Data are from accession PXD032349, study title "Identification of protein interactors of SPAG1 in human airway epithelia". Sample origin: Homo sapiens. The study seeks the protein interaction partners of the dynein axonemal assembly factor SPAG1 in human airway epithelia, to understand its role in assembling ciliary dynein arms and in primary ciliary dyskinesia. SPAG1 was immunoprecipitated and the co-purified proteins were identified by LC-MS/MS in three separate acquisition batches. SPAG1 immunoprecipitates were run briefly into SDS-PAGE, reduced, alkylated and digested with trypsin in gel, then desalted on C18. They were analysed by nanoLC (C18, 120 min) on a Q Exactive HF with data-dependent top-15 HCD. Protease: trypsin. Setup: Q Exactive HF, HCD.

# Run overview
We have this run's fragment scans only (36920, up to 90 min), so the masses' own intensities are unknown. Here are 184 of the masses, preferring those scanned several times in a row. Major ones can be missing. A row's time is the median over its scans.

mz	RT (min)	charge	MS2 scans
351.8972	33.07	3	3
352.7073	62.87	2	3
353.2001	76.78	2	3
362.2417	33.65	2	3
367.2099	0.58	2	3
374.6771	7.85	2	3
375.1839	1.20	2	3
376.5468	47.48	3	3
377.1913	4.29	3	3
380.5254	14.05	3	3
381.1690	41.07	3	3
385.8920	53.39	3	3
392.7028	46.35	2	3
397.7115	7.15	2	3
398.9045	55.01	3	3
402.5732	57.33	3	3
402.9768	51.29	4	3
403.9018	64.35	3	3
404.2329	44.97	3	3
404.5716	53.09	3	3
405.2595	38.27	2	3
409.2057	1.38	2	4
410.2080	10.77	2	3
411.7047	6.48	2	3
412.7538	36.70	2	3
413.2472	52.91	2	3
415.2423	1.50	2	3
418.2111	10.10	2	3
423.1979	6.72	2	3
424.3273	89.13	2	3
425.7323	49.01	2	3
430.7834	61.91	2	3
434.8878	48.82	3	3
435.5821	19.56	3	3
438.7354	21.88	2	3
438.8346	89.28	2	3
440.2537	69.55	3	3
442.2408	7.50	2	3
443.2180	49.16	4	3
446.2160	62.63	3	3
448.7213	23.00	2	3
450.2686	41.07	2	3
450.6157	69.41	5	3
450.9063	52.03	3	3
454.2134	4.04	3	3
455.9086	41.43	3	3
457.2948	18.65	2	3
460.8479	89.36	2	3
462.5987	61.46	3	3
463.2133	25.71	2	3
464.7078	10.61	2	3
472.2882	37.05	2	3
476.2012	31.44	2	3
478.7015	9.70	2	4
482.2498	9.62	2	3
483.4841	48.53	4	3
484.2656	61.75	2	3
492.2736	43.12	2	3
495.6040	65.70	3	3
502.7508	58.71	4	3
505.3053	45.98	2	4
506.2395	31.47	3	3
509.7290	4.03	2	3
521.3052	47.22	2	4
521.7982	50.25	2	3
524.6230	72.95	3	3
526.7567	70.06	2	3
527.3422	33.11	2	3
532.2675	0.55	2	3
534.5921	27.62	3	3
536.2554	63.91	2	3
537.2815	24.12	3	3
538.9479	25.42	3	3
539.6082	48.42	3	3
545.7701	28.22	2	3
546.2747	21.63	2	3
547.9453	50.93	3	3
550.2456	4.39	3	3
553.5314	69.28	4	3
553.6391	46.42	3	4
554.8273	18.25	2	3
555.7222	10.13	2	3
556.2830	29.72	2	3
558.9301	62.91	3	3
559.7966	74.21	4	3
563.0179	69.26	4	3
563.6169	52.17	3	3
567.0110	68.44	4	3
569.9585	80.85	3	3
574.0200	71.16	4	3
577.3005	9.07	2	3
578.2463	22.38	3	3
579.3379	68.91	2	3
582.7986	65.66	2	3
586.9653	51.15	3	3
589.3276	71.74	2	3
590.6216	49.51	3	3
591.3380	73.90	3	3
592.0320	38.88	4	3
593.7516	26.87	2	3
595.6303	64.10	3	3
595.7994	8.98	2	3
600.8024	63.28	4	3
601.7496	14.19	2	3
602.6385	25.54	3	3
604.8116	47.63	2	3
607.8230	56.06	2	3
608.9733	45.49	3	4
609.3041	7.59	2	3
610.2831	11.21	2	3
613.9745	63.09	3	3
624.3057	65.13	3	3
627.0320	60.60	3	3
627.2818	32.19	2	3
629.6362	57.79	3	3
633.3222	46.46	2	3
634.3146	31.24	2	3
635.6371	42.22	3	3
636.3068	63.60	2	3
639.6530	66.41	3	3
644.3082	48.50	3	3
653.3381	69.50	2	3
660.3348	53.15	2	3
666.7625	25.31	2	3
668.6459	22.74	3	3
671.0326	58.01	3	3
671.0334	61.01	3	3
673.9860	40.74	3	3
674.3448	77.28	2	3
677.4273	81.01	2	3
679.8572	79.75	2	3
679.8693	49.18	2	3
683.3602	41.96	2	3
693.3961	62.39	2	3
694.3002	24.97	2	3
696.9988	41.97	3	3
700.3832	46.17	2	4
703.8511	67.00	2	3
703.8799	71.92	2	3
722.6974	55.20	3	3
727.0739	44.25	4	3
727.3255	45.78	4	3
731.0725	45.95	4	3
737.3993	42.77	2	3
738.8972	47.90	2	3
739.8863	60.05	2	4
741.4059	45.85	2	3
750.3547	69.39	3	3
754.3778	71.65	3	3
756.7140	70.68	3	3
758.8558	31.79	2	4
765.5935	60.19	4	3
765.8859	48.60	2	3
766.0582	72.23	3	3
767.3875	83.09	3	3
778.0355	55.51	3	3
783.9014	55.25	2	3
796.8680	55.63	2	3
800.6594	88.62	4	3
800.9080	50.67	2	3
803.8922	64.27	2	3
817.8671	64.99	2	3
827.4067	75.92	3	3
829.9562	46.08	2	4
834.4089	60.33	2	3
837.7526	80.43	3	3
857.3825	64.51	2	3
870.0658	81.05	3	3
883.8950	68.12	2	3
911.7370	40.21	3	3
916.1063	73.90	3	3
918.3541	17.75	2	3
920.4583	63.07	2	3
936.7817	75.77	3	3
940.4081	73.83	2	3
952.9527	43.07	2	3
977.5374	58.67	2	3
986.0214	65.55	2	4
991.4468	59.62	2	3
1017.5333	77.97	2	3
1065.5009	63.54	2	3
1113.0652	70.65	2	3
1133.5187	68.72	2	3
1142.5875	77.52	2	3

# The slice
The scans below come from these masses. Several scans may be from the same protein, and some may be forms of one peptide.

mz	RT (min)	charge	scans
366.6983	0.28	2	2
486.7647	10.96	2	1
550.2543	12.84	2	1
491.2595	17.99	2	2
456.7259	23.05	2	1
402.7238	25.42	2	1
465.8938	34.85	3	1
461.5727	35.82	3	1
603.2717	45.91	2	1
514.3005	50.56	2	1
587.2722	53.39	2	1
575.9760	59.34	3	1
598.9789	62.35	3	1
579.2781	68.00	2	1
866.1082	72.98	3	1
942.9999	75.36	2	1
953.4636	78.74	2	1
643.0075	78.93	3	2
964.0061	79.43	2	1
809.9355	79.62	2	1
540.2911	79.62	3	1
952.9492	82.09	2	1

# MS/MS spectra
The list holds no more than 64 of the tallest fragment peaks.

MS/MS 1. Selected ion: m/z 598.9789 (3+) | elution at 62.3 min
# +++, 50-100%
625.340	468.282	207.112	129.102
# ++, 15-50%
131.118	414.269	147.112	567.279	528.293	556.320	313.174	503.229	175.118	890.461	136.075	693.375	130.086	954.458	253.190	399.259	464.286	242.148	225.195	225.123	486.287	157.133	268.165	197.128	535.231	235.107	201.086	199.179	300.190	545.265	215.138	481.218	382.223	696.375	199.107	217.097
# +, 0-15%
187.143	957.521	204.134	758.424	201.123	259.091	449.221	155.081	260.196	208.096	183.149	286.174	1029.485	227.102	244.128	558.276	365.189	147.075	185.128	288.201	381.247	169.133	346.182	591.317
Annotation: {"147.075": "y1", "244.128": "y2", "528.293": "y5", "625.340": "y6", "313.174": "y6^2", "696.375": "y7", "954.458": "y9", "215.138": "b2", "286.174": "b3", "399.259": "b4", "227.102": "y2-NH3", "197.128": "b2-H2O", "268.165": "b3-H2O", "381.247": "b4-H2O", "187.143": "a2"}
Interpretation: LTAIIEEAEEAPGARPQ
Posterior probability: 99%

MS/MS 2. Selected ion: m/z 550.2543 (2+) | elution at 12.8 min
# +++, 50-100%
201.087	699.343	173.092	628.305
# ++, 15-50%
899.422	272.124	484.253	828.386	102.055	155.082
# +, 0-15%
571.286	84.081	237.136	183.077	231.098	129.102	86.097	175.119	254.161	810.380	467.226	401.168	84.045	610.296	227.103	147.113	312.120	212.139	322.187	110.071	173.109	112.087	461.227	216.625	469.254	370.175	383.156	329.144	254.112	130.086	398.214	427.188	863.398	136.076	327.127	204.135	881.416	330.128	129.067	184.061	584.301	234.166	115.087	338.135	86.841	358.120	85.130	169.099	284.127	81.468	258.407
Annotation: {"231.098": "y2", "484.253": "y4", "571.286": "y5", "628.305": "y6", "699.343": "y7", "828.386": "y8", "899.422": "y9", "201.087": "b2", "272.124": "b3", "401.168": "b4", "370.175": "y3-NH3", "467.226": "y4-NH3", "610.296": "y6-H2O", "810.380": "y8-H2O", "881.416": "y9-H2O", "183.077": "b2-H2O", "254.112": "b3-H2O", "383.156": "b4-H2O", "173.092": "a2", "129.067": "int. AG", "254.161": "int. PR", "312.120": "int. EAE-H2O", "329.144": "int. AEAG", "330.128": "int. EAE", "398.214": "int. GSPR", "84.045": "immonium E-H2O", "102.055": "immonium E", "112.087": "immonium R-NH3"}
Interpretation: AEAEAGSPRPD
Posterior probability: 99%

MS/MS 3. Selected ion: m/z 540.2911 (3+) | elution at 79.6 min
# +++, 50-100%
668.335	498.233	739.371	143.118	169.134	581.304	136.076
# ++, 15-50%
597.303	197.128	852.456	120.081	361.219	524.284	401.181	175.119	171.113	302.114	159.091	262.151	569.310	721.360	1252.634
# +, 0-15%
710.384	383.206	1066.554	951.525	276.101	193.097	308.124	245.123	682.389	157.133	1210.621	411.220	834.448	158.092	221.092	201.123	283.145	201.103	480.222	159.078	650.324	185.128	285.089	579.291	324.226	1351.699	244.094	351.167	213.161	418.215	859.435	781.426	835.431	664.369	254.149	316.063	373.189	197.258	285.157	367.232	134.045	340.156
Annotation: {"175.119": "y1", "262.151": "y2", "361.219": "y3", "524.284": "y4", "581.304": "y5", "739.371": "y7", "852.456": "y8", "1066.554": "y10", "1252.634": "y11", "1351.699": "y12", "171.113": "b2", "367.232": "b4", "668.335": "b6", "951.525": "b9", "158.092": "y1-NH3", "245.123": "y2-NH3", "721.360": "y7-H2O", "834.448": "y8-H2O", "835.431": "y8-NH3", "418.215": "y8-NH3^2", "650.324": "b6-H2O", "143.118": "a2", "157.133": "int. LA-CO", "159.078": "int. AS", "169.134": "int. VP-CO", "185.128": "int. LA", "193.097": "int. GY-CO", "197.128": "int. VP", "213.161": "int. VL", "221.092": "int. GY", "302.114": "int. WD", "308.124": "int. SGY", "383.206": "int. PVW", "401.181": "int. VWD", "498.233": "int. PVWD", "597.303": "int. PVWDV", "710.384": "int. PVWDVL", "136.076": "immonium Y", "159.091": "immonium W"}
Interpretation: AVPVWDVLASGYVSR
Posterior probability: 99%

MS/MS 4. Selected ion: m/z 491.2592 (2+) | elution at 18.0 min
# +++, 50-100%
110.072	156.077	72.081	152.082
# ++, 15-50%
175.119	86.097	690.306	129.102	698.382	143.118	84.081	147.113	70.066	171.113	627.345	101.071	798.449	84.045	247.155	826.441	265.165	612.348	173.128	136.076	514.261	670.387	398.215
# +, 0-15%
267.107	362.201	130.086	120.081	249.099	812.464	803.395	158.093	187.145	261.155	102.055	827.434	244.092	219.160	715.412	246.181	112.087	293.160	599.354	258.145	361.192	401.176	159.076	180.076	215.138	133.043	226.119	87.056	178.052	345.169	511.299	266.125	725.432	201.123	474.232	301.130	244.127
Annotation: {"156.077": "y1", "401.176": "b3", "514.261": "b4", "627.345": "b5", "698.382": "b6", "826.441": "b7", "266.125": "y2-H2O", "267.107": "y2-NH3", "226.119": "y4-NH3^2", "599.354": "a5", "670.387": "a6", "798.449": "a7", "84.045": "immonium E-H2O", "86.097": "immonium L/I", "101.071": "immonium Q", "102.055": "immonium E", "110.072": "immonium H", "112.087": "immonium R-NH3"}
Interpretation: RDELLAQH
Posterior probability: 95%

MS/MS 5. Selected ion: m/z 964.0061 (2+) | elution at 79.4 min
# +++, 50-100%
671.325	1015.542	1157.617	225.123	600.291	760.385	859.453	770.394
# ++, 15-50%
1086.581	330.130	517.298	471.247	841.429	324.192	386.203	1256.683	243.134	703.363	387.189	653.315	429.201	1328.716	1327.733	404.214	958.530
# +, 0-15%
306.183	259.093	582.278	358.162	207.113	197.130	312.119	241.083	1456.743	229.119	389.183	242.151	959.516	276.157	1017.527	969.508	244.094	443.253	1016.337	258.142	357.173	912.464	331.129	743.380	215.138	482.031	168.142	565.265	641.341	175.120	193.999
Annotation: {"276.157": "y2", "404.214": "y3", "517.298": "y4", "703.363": "y6", "760.385": "y7", "859.453": "y8", "958.530": "y9", "1015.542": "y10", "1086.581": "y11", "1157.617": "y12", "1256.683": "y13", "1327.733": "y14", "243.134": "b2", "471.247": "b4", "600.291": "b5", "671.325": "b6", "770.394": "b7", "841.429": "b8", "912.464": "b9", "258.142": "y2-H2O", "386.203": "y3-H2O", "387.189": "y3-NH3", "225.123": "b2-H2O", "324.192": "b3-H2O", "582.278": "b5-H2O", "653.315": "b6-H2O", "215.138": "a2", "443.253": "a4", "229.119": "int. VE", "241.083": "int. EE-H2O", "242.151": "int. IQ", "244.094": "int. GGE", "259.093": "int. EE", "312.119": "int. EEA-H2O", "330.130": "int. EEA", "358.162": "int. VEE", "429.201": "int. VEEA"}
Interpretation: [+42.0106]-LSVEEAVAAGVVGGEIQEK
Posterior probability: 80%

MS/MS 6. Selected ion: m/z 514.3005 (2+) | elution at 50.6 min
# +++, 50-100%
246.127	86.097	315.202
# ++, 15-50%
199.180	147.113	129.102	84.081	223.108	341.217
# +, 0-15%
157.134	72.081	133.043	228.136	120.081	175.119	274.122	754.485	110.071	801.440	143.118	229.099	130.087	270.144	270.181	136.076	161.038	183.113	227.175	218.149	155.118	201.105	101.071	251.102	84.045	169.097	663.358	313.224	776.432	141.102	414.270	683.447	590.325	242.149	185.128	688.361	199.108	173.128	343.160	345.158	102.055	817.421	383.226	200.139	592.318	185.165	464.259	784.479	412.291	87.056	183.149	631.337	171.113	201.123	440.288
Annotation: {"147.113": "y1", "218.149": "y2", "315.202": "y3", "414.270": "y4", "683.447": "y7", "754.485": "y8", "274.122": "b2", "345.158": "b3", "129.102": "y1-H2O", "130.087": "y1-NH3", "200.139": "y2-H2O", "201.123": "y2-NH3", "133.043": "a1", "246.127": "a2", "141.102": "int. PA-CO", "157.134": "int. IA-CO", "169.097": "int. PA", "185.128": "int. IA", "228.136": "int. AGV", "242.149": "int. IAG", "270.181": "int. GVL", "341.217": "int. IAGV", "72.081": "immonium V", "84.081": "immonium K-NH3", "86.097": "immonium L/I"}
Interpretation: C[+57.0215]IAGVLVPAK
Posterior probability: 99%

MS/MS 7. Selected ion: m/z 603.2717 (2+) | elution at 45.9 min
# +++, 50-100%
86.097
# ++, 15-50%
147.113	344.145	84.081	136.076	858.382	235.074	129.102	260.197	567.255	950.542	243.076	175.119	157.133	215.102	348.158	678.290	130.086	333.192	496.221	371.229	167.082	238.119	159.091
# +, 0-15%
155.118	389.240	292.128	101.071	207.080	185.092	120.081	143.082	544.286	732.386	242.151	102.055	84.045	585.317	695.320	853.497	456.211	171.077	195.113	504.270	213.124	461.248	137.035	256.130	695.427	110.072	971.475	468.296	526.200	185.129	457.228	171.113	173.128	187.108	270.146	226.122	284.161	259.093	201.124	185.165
Annotation: {"147.113": "y1", "333.192": "y2", "496.221": "y3", "567.255": "y4", "695.320": "y5", "858.382": "y6", "971.475": "y7", "235.074": "b2", "348.158": "b3", "129.102": "y1-H2O", "130.086": "y1-NH3", "678.290": "y5-NH3", "171.077": "b2-CH4SO", "284.161": "b3-CH4SO", "207.080": "a2", "526.200": "int. YQAM[+31.9898]", "84.045": "immonium Q-NH3", "84.081": "immonium K-NH3", "86.097": "immonium L/I", "101.071": "immonium Q", "136.076": "immonium Y", "159.091": "immonium W"}
Interpretation: M[+15.9949]SIYQAM[+31.9898]WK
Posterior probability: 85%

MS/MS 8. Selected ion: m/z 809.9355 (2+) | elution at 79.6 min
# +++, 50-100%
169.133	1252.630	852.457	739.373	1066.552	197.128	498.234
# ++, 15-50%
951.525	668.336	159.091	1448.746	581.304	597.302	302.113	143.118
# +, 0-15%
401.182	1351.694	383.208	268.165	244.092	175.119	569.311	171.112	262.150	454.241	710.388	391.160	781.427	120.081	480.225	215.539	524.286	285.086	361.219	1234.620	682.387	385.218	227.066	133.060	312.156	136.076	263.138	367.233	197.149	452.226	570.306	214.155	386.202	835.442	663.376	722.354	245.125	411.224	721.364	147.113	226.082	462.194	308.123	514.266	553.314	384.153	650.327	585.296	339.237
Same neutral mass as scan 3, in a different charge state and at about the same time. Recurring here: scan 3's y3, y4, y5, y7, y8, y10, y11 and y12.
Annotation: {"175.119": "y1", "262.150": "y2", "361.219": "y3", "524.286": "y4", "581.304": "y5", "739.373": "y7", "852.457": "y8", "1066.552": "y10", "1252.630": "y11", "1351.694": "y12", "1448.746": "y13", "171.112": "b2", "268.165": "b3", "367.233": "b4", "553.314": "b5", "668.336": "b6", "951.525": "b9", "245.125": "y2-NH3", "721.364": "y7-H2O", "722.354": "y7-NH3", "1234.620": "y11-H2O", "650.327": "b6-H2O", "143.118": "a2", "339.237": "a4", "169.133": "int. VP-CO", "197.128": "int. VP", "263.138": "int. YV", "302.113": "int. WD", "308.123": "int. SGY", "383.208": "int. PVW", "401.182": "int. VWD", "498.234": "int. PVWD", "514.266": "int. WDVL", "597.302": "int. PVWDV", "710.388": "int. PVWDVL", "136.076": "immonium Y", "159.091": "immonium W"}
Interpretation: AVPVWDVLASGYVSR
Posterior probability: 99%

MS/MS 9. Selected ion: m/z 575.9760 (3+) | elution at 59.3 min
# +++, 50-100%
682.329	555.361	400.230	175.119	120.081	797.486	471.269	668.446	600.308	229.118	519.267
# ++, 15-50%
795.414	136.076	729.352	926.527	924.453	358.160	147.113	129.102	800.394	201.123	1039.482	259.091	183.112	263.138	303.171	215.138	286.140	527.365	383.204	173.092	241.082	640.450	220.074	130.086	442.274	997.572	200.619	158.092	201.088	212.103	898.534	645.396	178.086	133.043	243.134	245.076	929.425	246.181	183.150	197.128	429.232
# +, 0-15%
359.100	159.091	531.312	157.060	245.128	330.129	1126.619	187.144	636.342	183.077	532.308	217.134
Annotation: {"175.119": "y1", "400.230": "y4", "200.619": "y4^2", "471.269": "y5", "600.308": "y6", "729.352": "y7", "800.394": "y8", "929.425": "y9", "442.274": "b4", "555.361": "b5", "668.446": "b6", "797.486": "b7", "926.527": "b8", "997.572": "b9", "1126.619": "b10", "158.092": "y1-NH3", "383.204": "y4-NH3", "527.365": "a5", "640.450": "a6", "898.534": "a8", "330.129": "int. EEA"}
Interpretation: RLTAIIEEAEEAPGAR
Posterior probability: 99%

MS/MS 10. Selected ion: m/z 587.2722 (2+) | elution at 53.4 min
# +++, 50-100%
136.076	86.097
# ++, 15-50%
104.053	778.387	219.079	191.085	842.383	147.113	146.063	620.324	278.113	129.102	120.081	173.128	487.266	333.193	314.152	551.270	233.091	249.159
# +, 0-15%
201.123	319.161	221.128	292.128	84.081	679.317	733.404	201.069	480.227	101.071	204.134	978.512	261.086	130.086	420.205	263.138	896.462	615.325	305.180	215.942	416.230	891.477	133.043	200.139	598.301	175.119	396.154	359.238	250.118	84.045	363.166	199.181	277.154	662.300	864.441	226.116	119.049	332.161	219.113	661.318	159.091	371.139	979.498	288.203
Annotation: {"147.113": "y1", "333.193": "y2", "480.227": "y3", "551.270": "y4", "679.317": "y5", "842.383": "y6", "219.079": "b2", "332.161": "b3", "129.102": "y1-H2O", "130.086": "y1-NH3", "416.230": "y3-CH4SO", "487.266": "y4-CH4SO", "615.325": "y5-CH4SO", "662.300": "y5-NH3", "778.387": "y6-CH4SO", "201.069": "b2-H2O", "314.152": "b3-H2O", "191.085": "a2", "173.128": "int. SI-CO", "201.123": "int. SI", "249.159": "int. IY-CO", "277.154": "int. IY", "292.128": "int. YQ", "363.166": "int. YQA", "84.045": "immonium Q-NH3", "84.081": "immonium K-NH3", "86.097": "immonium L/I", "101.071": "immonium Q", "104.053": "immonium M", "136.076": "immonium Y", "159.091": "immonium W"}
Interpretation: MSIYQAM[+15.9949]WK
Posterior probability: 90%

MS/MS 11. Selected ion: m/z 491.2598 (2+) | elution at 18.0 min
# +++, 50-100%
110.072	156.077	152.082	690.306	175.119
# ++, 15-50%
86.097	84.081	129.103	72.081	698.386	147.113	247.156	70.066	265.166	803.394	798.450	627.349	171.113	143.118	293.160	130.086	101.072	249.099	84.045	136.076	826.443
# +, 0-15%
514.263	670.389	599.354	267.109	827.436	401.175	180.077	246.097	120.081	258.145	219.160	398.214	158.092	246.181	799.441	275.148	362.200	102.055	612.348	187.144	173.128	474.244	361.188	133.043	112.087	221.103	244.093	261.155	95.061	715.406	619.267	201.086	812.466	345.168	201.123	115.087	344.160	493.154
Same precursor as scan 4 and at about the same time. Recurring here: scan 4's b3, b4, b5, b6, b7 and y1.
Annotation: {"156.077": "y1", "401.175": "b3", "514.263": "b4", "627.349": "b5", "698.386": "b6", "826.443": "b7", "267.109": "y2-NH3", "599.354": "a5", "670.389": "a6", "798.450": "a7", "84.045": "immonium E-H2O", "86.097": "immonium L/I", "101.072": "immonium Q", "102.055": "immonium E", "110.072": "immonium H", "112.087": "immonium R-NH3"}
Interpretation: RDELLAQH
Posterior probability: 95%

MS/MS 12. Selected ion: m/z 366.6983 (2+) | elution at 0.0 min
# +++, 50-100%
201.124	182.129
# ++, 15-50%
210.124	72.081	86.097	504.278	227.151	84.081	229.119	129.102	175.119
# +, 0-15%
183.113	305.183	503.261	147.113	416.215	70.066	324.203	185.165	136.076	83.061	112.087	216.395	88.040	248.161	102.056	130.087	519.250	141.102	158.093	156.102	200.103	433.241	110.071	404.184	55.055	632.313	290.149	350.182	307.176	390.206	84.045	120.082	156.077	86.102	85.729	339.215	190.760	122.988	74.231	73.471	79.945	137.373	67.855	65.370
Annotation: {"147.113": "y1", "248.161": "y2", "305.183": "y3", "433.241": "y4", "504.278": "y5", "229.119": "b2", "129.102": "y1-H2O", "130.087": "y1-NH3", "416.215": "y4-NH3", "88.040": "a1", "201.124": "a2", "84.045": "immonium Q-NH3", "84.081": "immonium K-NH3", "86.097": "immonium L/I"}
Interpretation: DLAQGTK
Posterior probability: 80%
Alternatives: DIAQGTK (15%)

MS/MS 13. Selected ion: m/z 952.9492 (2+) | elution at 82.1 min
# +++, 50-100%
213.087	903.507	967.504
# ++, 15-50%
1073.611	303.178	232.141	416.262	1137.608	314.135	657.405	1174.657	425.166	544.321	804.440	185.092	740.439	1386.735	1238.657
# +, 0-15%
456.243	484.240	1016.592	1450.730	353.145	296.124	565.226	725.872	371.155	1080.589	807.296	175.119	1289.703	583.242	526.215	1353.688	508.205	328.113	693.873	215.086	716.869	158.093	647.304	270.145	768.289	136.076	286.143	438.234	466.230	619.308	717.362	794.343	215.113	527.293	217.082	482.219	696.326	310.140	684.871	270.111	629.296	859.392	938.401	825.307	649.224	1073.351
Annotation: {"175.119": "y1", "232.141": "y2", "303.178": "y3", "416.262": "y4", "544.321": "y5", "657.405": "y6", "804.440": "y7", "967.504": "y8", "1080.589": "y9", "1137.608": "y10", "1238.657": "y11", "1353.688": "y12", "1450.730": "y13", "725.872": "y13^2", "768.289": "b7", "825.307": "b8", "938.401": "b9", "158.093": "y1-NH3", "215.113": "y2-NH3", "527.293": "y5-NH3", "740.439": "y7-CH4SO", "903.507": "y8-CH4SO", "1016.592": "y9-CH4SO", "1073.611": "y10-CH4SO", "1174.657": "y11-CH4SO", "1386.735": "y13-CH4SO", "693.873": "y13-CH4SO^2", "716.869": "y13-H2O^2", "717.362": "y13-NH3^2", "649.224": "b6-H2O", "807.296": "b8-H2O", "215.086": "a2", "185.092": "int. PD-CO", "213.087": "int. PD", "217.082": "int. DT", "296.124": "int. PDT-H2O", "310.140": "int. PDP", "314.135": "int. PDT", "328.113": "int. DPD", "371.155": "int. PDTG", "425.166": "int. PDPD", "484.240": "int. PDTGL", "526.215": "int. PDPDT", "647.304": "int. PDTGLY", "136.076": "immonium Y"}
Interpretation: C[+39.9949]VPDPDTGLYM[+15.9949]LQLAGR
Posterior probability: 70%

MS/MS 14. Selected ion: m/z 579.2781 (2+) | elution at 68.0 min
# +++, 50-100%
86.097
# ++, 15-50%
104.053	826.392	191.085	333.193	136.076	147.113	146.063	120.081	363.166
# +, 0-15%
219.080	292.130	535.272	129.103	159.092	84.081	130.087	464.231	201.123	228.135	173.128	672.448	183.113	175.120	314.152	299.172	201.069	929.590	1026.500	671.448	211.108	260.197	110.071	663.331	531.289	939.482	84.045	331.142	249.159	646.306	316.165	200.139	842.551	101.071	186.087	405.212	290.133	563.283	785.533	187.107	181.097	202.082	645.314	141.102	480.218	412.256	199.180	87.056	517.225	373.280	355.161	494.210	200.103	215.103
Against scan 10, the neutral mass is about 15.99 Da lighter. Recurring here: that scan's b2, y1 and y2. Shifted by that mass: scan 10's y3 to 464.231, y4 to 535.272, y5 to 663.331, y6 to 826.392.
Annotation: {"147.113": "y1", "333.193": "y2", "464.231": "y3", "535.272": "y4", "663.331": "y5", "826.392": "y6", "939.482": "y7", "1026.500": "y8", "219.080": "b2", "129.103": "y1-H2O", "130.087": "y1-NH3", "316.165": "y2-NH3", "646.306": "y5-NH3", "201.069": "b2-H2O", "314.152": "b3-H2O", "191.085": "a2", "173.128": "int. SI-CO", "183.113": "int. SI-H2O", "200.103": "int. QA", "201.123": "int. SI", "292.130": "int. YQ", "331.142": "int. QAM", "363.166": "int. YQA", "405.212": "int. IYQ", "494.210": "int. YQAM", "517.225": "int. QAMW", "84.045": "immonium Q-NH3", "84.081": "immonium K-NH3", "86.097": "immonium L/I", "101.071": "immonium Q", "104.053": "immonium M", "136.076": "immonium Y", "159.092": "immonium W"}
Interpretation: MSIYQAMWK
Posterior probability: 99%

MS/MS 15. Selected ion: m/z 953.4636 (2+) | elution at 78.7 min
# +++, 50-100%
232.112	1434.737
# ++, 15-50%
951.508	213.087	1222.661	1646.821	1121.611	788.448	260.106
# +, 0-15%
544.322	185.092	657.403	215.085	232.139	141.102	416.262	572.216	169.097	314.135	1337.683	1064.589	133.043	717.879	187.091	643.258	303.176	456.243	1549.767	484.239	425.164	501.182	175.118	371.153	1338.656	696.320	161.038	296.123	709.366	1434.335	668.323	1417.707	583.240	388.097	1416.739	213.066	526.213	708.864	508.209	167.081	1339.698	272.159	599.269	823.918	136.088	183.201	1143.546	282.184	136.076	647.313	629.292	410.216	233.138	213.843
Annotation: {"175.118": "y1", "232.139": "y2", "303.176": "y3", "416.262": "y4", "544.322": "y5", "657.403": "y6", "788.448": "y7", "951.508": "y8", "1064.589": "y9", "1121.611": "y10", "1222.661": "y11", "1337.683": "y12", "1434.737": "y13", "717.879": "y13^2", "1549.767": "y14", "1646.821": "y15", "823.918": "y15^2", "260.106": "b2", "1416.739": "y13-H2O", "1417.707": "y13-NH3", "708.864": "y13-H2O^2", "709.366": "y13-NH3^2", "133.043": "a1", "232.112": "a2", "185.092": "int. PD-CO", "213.087": "int. PD", "272.159": "int. TGL", "296.123": "int. PDT-H2O", "314.135": "int. PDT", "371.153": "int. PDTG", "425.164": "int. PDPD", "484.239": "int. PDTGL", "526.213": "int. PDPDT", "583.240": "int. PDPDTG", "136.076": "immonium Y"}
Interpretation: C[+57.0215]VPDPDTGLYMLQLAGR
Posterior probability: 99%

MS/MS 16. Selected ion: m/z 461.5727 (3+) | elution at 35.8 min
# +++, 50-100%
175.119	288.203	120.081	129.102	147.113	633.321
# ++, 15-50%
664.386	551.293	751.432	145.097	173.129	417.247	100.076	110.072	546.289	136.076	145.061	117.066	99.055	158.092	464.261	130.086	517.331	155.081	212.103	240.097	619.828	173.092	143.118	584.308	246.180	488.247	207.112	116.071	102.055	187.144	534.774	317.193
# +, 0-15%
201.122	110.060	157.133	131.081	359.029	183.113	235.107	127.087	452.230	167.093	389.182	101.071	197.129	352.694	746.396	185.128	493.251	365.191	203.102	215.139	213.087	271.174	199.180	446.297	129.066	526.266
Annotation: {"175.119": "y1", "288.203": "y2", "417.247": "y3", "546.289": "y4", "633.321": "y5", "746.396": "y6", "534.774": "y8^2", "584.308": "y9^2", "619.828": "y10^2", "145.061": "b2", "158.092": "y1-NH3", "271.174": "y2-NH3", "365.191": "y6-NH3^2", "526.266": "y8-NH3^2", "117.066": "a2", "493.251": "int. AVH[+57.0215]Q", "101.071": "immonium Q", "102.055": "immonium E", "110.072": "immonium H"}
Interpretation: GSAVH[+57.0215]QLSEELR
Posterior probability: 70%

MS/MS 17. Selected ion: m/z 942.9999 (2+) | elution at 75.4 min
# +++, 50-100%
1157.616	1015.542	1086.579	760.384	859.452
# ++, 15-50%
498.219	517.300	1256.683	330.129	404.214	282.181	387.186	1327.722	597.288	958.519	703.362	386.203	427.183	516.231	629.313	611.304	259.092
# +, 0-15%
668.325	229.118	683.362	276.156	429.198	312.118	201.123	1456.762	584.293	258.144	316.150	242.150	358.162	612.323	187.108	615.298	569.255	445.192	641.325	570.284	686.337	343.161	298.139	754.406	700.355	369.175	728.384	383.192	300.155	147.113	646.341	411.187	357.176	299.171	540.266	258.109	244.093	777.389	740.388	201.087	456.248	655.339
Annotation: {"147.113": "y1", "276.156": "y2", "404.214": "y3", "517.300": "y4", "646.341": "y5", "703.362": "y6", "760.384": "y7", "859.452": "y8", "958.519": "y9", "1015.542": "y10", "1086.579": "y11", "1157.616": "y12", "1256.683": "y13", "1327.722": "y14", "1456.762": "y15", "201.123": "b2", "629.313": "b6", "728.384": "b7", "258.144": "y2-H2O", "386.203": "y3-H2O", "387.186": "y3-NH3", "686.337": "y6-NH3", "282.181": "b3-H2O", "540.266": "b5-H2O", "611.304": "b6-H2O", "187.108": "int. SV", "201.087": "int. EA", "229.118": "int. VE", "242.150": "int. IQ", "244.093": "int. GGE", "258.109": "int. QE", "259.092": "int. EE", "298.139": "int. SVE-H2O", "299.171": "int. VAAG", "300.155": "int. EAV", "312.118": "int. EEA-H2O", "316.150": "int. SVE", "330.129": "int. EEA", "343.161": "int. VGGE", "357.176": "int. GGEI", "358.162": "int. VEE", "429.198": "int. VEEA", "445.192": "int. SVEE"}
Interpretation: LSVEEAVAAGVVGGEIQEK
Posterior probability: 99%

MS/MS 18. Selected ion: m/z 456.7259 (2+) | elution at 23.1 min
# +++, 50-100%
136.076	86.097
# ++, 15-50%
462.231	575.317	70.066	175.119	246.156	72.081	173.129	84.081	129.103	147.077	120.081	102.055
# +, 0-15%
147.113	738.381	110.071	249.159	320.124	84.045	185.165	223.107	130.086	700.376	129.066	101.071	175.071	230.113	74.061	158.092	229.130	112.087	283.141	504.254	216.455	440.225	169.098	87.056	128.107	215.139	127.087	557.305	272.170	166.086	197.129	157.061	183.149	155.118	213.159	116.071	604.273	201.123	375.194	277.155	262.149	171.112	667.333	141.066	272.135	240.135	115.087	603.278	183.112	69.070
Annotation: {"175.119": "y1", "246.156": "y2", "375.194": "y3", "462.231": "y4", "575.317": "y5", "738.381": "y6", "175.071": "b2", "158.092": "y1-NH3", "229.130": "y2-NH3", "223.107": "y4-NH3^2", "557.305": "y5-H2O", "157.061": "b2-H2O", "320.124": "b3-H2O", "147.077": "a2", "173.129": "int. LS-CO", "183.112": "int. LS-H2O", "201.123": "int. LS", "249.159": "int. YL-CO", "277.155": "int. YL", "84.045": "immonium E-H2O", "86.097": "immonium L/I", "102.055": "immonium E", "112.087": "immonium R-NH3", "136.076": "immonium Y"}
Interpretation: SSYLSEAR
Posterior probability: 99%

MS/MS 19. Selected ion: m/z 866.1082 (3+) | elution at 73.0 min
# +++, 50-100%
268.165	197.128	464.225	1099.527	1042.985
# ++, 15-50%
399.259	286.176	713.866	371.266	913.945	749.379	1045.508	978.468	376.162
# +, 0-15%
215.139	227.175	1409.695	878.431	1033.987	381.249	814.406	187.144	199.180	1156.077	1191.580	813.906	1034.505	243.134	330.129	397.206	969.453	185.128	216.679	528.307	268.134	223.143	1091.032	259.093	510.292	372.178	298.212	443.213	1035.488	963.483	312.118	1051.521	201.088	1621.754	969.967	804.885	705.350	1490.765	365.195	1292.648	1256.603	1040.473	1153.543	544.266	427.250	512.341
Relative to scan 1, this peptide measures about 801.39 Da heavier. Recurring here: that scan's b2, b3 and b4. Shifted by that mass, divided by the ion's charge: scan 1's y2 to 1045.508 (y8 here), y6^2 to 713.866 (y12^2 here).
Annotation: {"464.225": "y3", "1045.508": "y8", "713.866": "y12^2", "749.379": "y13^2", "813.906": "y14^2", "878.431": "y15^2", "913.945": "y16^2", "978.468": "y17^2", "1042.985": "y18^2", "1099.527": "y19^2", "1156.077": "y20^2", "1191.580": "y21^2", "215.139": "b2", "286.176": "b3", "399.259": "b4", "512.341": "b5", "376.162": "y2-NH3", "1409.695": "y12-NH3", "705.350": "y12-NH3^2", "804.885": "y14-H2O^2", "969.453": "y17-H2O^2", "969.967": "y17-NH3^2", "1033.987": "y18-H2O^2", "1091.032": "y19-NH3^2", "197.128": "b2-H2O", "268.165": "b3-H2O", "381.249": "b4-H2O", "187.144": "a2", "371.266": "a4", "185.128": "int. AI", "199.180": "int. II-CO", "201.088": "int. EA", "227.175": "int. II", "243.134": "int. IE", "259.093": "int. EE", "298.212": "int. AII", "312.118": "int. EEA-H2O", "330.129": "int. EEA", "372.178": "int. IEE", "443.213": "int. IEEA", "814.406": "y14^2+i"}
Interpretation: LTAIIEEAEEAPGARPQLQDAW[+31.9898]R
Posterior probability: 85%

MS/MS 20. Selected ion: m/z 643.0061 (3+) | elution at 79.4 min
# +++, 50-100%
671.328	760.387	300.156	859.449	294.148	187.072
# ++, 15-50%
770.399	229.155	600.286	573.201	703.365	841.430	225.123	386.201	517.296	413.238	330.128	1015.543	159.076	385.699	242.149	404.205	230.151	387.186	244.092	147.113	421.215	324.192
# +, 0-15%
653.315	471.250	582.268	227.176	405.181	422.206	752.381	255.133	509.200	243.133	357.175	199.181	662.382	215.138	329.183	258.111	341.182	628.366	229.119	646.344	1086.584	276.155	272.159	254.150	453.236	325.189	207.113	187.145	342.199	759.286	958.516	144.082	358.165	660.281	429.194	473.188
Against scan 17, this peptide measures about 42.01 Da heavier. The peaks in common include scan 17's y4, y5, y6, y7, y8, y9, y10 and y11. Shifted by that mass: scan 17's b2 to 243.133, b6 to 671.328, b7 to 770.399.
Annotation: {"147.113": "y1", "276.155": "y2", "517.296": "y4", "646.344": "y5", "703.365": "y6", "760.387": "y7", "859.449": "y8", "958.516": "y9", "1015.543": "y10", "1086.584": "y11", "243.133": "b2", "342.199": "b3", "471.250": "b4", "600.286": "b5", "671.328": "b6", "770.399": "b7", "841.430": "b8", "386.201": "y3-H2O", "387.186": "y3-NH3", "225.123": "b2-H2O", "324.192": "b3-H2O", "453.236": "b4-H2O", "582.268": "b5-H2O", "653.315": "b6-H2O", "752.381": "b7-H2O", "215.138": "a2", "159.076": "int. GE-CO", "187.072": "int. GE", "229.119": "int. VE", "242.149": "int. IQ", "244.092": "int. GGE", "258.111": "int. QE", "300.156": "int. EAV", "330.128": "int. EEA", "357.175": "int. GGEI"}
Interpretation: [+42.0106]-LSVEEAVAAGVVGGEIQEK
Posterior probability: 85%

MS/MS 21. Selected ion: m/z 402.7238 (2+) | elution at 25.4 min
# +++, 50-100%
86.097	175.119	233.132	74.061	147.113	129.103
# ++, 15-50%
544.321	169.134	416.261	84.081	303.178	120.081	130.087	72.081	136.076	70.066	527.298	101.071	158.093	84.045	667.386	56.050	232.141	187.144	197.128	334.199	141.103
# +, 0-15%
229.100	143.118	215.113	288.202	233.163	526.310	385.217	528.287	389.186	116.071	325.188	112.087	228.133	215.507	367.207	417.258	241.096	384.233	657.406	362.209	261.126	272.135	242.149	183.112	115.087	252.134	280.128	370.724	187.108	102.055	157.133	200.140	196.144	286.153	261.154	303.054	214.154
Relative to scan 15, this peptide measures about 1101.48 Da lighter. Shared peaks include scan 15's y1, y2, y3, y4, y5 and y6.
Annotation: {"175.119": "y1", "232.141": "y2", "303.178": "y3", "416.261": "y4", "544.321": "y5", "657.406": "y6", "261.126": "b2", "389.186": "b3", "158.093": "y1-NH3", "215.113": "y2-NH3", "286.153": "y3-NH3", "527.298": "y5-NH3", "197.128": "b2-CH4SO", "325.188": "b3-CH4SO", "233.132": "a2", "370.724": "precursor-CH4SO^2", "242.149": "int. LAG", "84.045": "immonium Q-NH3", "86.097": "immonium L/I", "101.071": "immonium Q", "112.087": "immonium R-NH3"}
Interpretation: M[+15.9949]LQLAGR
Posterior probability: 99%

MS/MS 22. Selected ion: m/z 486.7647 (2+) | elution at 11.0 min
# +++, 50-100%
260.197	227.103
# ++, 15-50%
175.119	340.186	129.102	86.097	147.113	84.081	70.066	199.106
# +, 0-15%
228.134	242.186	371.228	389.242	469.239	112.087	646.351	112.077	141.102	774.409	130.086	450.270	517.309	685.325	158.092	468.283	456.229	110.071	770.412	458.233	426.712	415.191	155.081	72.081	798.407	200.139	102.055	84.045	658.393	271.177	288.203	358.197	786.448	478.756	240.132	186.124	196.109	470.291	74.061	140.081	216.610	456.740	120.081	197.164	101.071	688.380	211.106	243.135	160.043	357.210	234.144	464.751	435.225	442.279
Annotation: {"175.119": "y1", "288.203": "y2", "517.309": "y4", "646.351": "y5", "774.409": "y6", "685.325": "b5", "798.407": "b6", "158.092": "y1-NH3", "271.177": "y2-NH3", "770.412": "a6", "74.061": "immonium T", "84.045": "immonium E-H2O", "86.097": "immonium L/I", "101.071": "immonium Q", "102.055": "immonium E", "112.087": "immonium R-NH3"}
Interpretation: [+42.0106]-RQEQTLR
Posterior probability: 85%

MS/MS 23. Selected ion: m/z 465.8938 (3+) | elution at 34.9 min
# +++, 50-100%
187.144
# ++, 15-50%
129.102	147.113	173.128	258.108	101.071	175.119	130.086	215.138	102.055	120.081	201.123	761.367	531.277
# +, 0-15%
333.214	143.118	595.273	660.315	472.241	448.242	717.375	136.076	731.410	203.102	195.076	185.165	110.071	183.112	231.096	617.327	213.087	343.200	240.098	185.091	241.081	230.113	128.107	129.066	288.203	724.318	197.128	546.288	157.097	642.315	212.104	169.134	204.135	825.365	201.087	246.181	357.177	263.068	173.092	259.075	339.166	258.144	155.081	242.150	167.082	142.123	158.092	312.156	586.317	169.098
Annotation: {"147.113": "y1", "246.181": "y2", "333.214": "y3", "448.242": "y4", "595.273": "y5", "724.318": "y6", "825.365": "y7", "215.138": "b2", "343.200": "b3", "472.241": "b4", "129.102": "y1-H2O", "130.086": "y1-NH3", "531.277": "y5-CH4SO", "660.315": "y6-CH4SO", "761.367": "y7-CH4SO", "197.128": "b2-H2O", "187.144": "a2", "339.166": "int. QEV-H2O", "357.177": "int. QEV", "101.071": "immonium Q", "102.055": "immonium E"}
Interpretation: TLQEVTEM[+15.9949]DSVK
Posterior probability: 99%

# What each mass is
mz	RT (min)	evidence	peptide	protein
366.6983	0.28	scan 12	DLAQGTK (I or L uncertain)	EPPK1 (or a close relative)
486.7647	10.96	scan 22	[+42.0106]-RQEQTLR	EPPK1
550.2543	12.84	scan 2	AEAEAGSPRPD	EPPK1
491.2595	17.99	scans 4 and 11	RDELLAQH	EPPK1
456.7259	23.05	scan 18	SSYLSEAR	EPPK1
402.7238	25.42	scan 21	M[+15.9949]LQLAGR	EPPK1
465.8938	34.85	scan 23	TLQEVTEM[+15.9949]DSVK	EPPK1
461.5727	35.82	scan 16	GSAVH[+57.0215]QLSEELR (uncertain)	EPPK1, if the peptide is right
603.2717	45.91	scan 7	M[+15.9949]SIYQAM[+31.9898]WK	EPPK1
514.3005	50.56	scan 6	C[+57.0215]IAGVLVPAK	EPPK1
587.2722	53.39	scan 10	MSIYQAM[+15.9949]WK	EPPK1
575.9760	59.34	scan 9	RLTAIIEEAEEAPGAR	EPPK1
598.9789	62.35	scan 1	LTAIIEEAEEAPGARPQ	EPPK1
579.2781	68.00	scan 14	MSIYQAMWK	EPPK1
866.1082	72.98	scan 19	LTAIIEEAEEAPGARPQLQDAW[+31.9898]R	EPPK1
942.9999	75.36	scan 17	LSVEEAVAAGVVGGEIQEK	EPPK1
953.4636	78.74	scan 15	C[+57.0215]VPDPDTGLYMLQLAGR	EPPK1
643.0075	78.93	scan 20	[+42.0106]-LSVEEAVAAGVVGGEIQEK	EPPK1
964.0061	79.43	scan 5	[+42.0106]-LSVEEAVAAGVVGGEIQEK (uncertain)	EPPK1, if the peptide is right
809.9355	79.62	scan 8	AVPVWDVLASGYVSR	EPPK1
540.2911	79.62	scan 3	AVPVWDVLASGYVSR	EPPK1
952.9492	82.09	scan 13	C[+39.9949]VPDPDTGLYM[+15.9949]LQLAGR (uncertain)	EPPK1, if the peptide is right

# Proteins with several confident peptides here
- Scans 1, 2, 3, 4, 6, 7, 8, 9, 10, 11, 12, 14, 15, 17, 18, 19, 20, 21, 22 and 23: 15 peptides of Epiplakin (EPPK1, P58107). These scans cover residues 2225-2234, 2243-2251, 2281-2299, 2404-2420, 2502-2512, 2533-2547, 2570-2593, 2635-2641, 2665-2680 and 2735-2753 of its 5088 residues. 1 of the peptides could also come from a close relative. Scans 5, 13 and 16 may belong here too.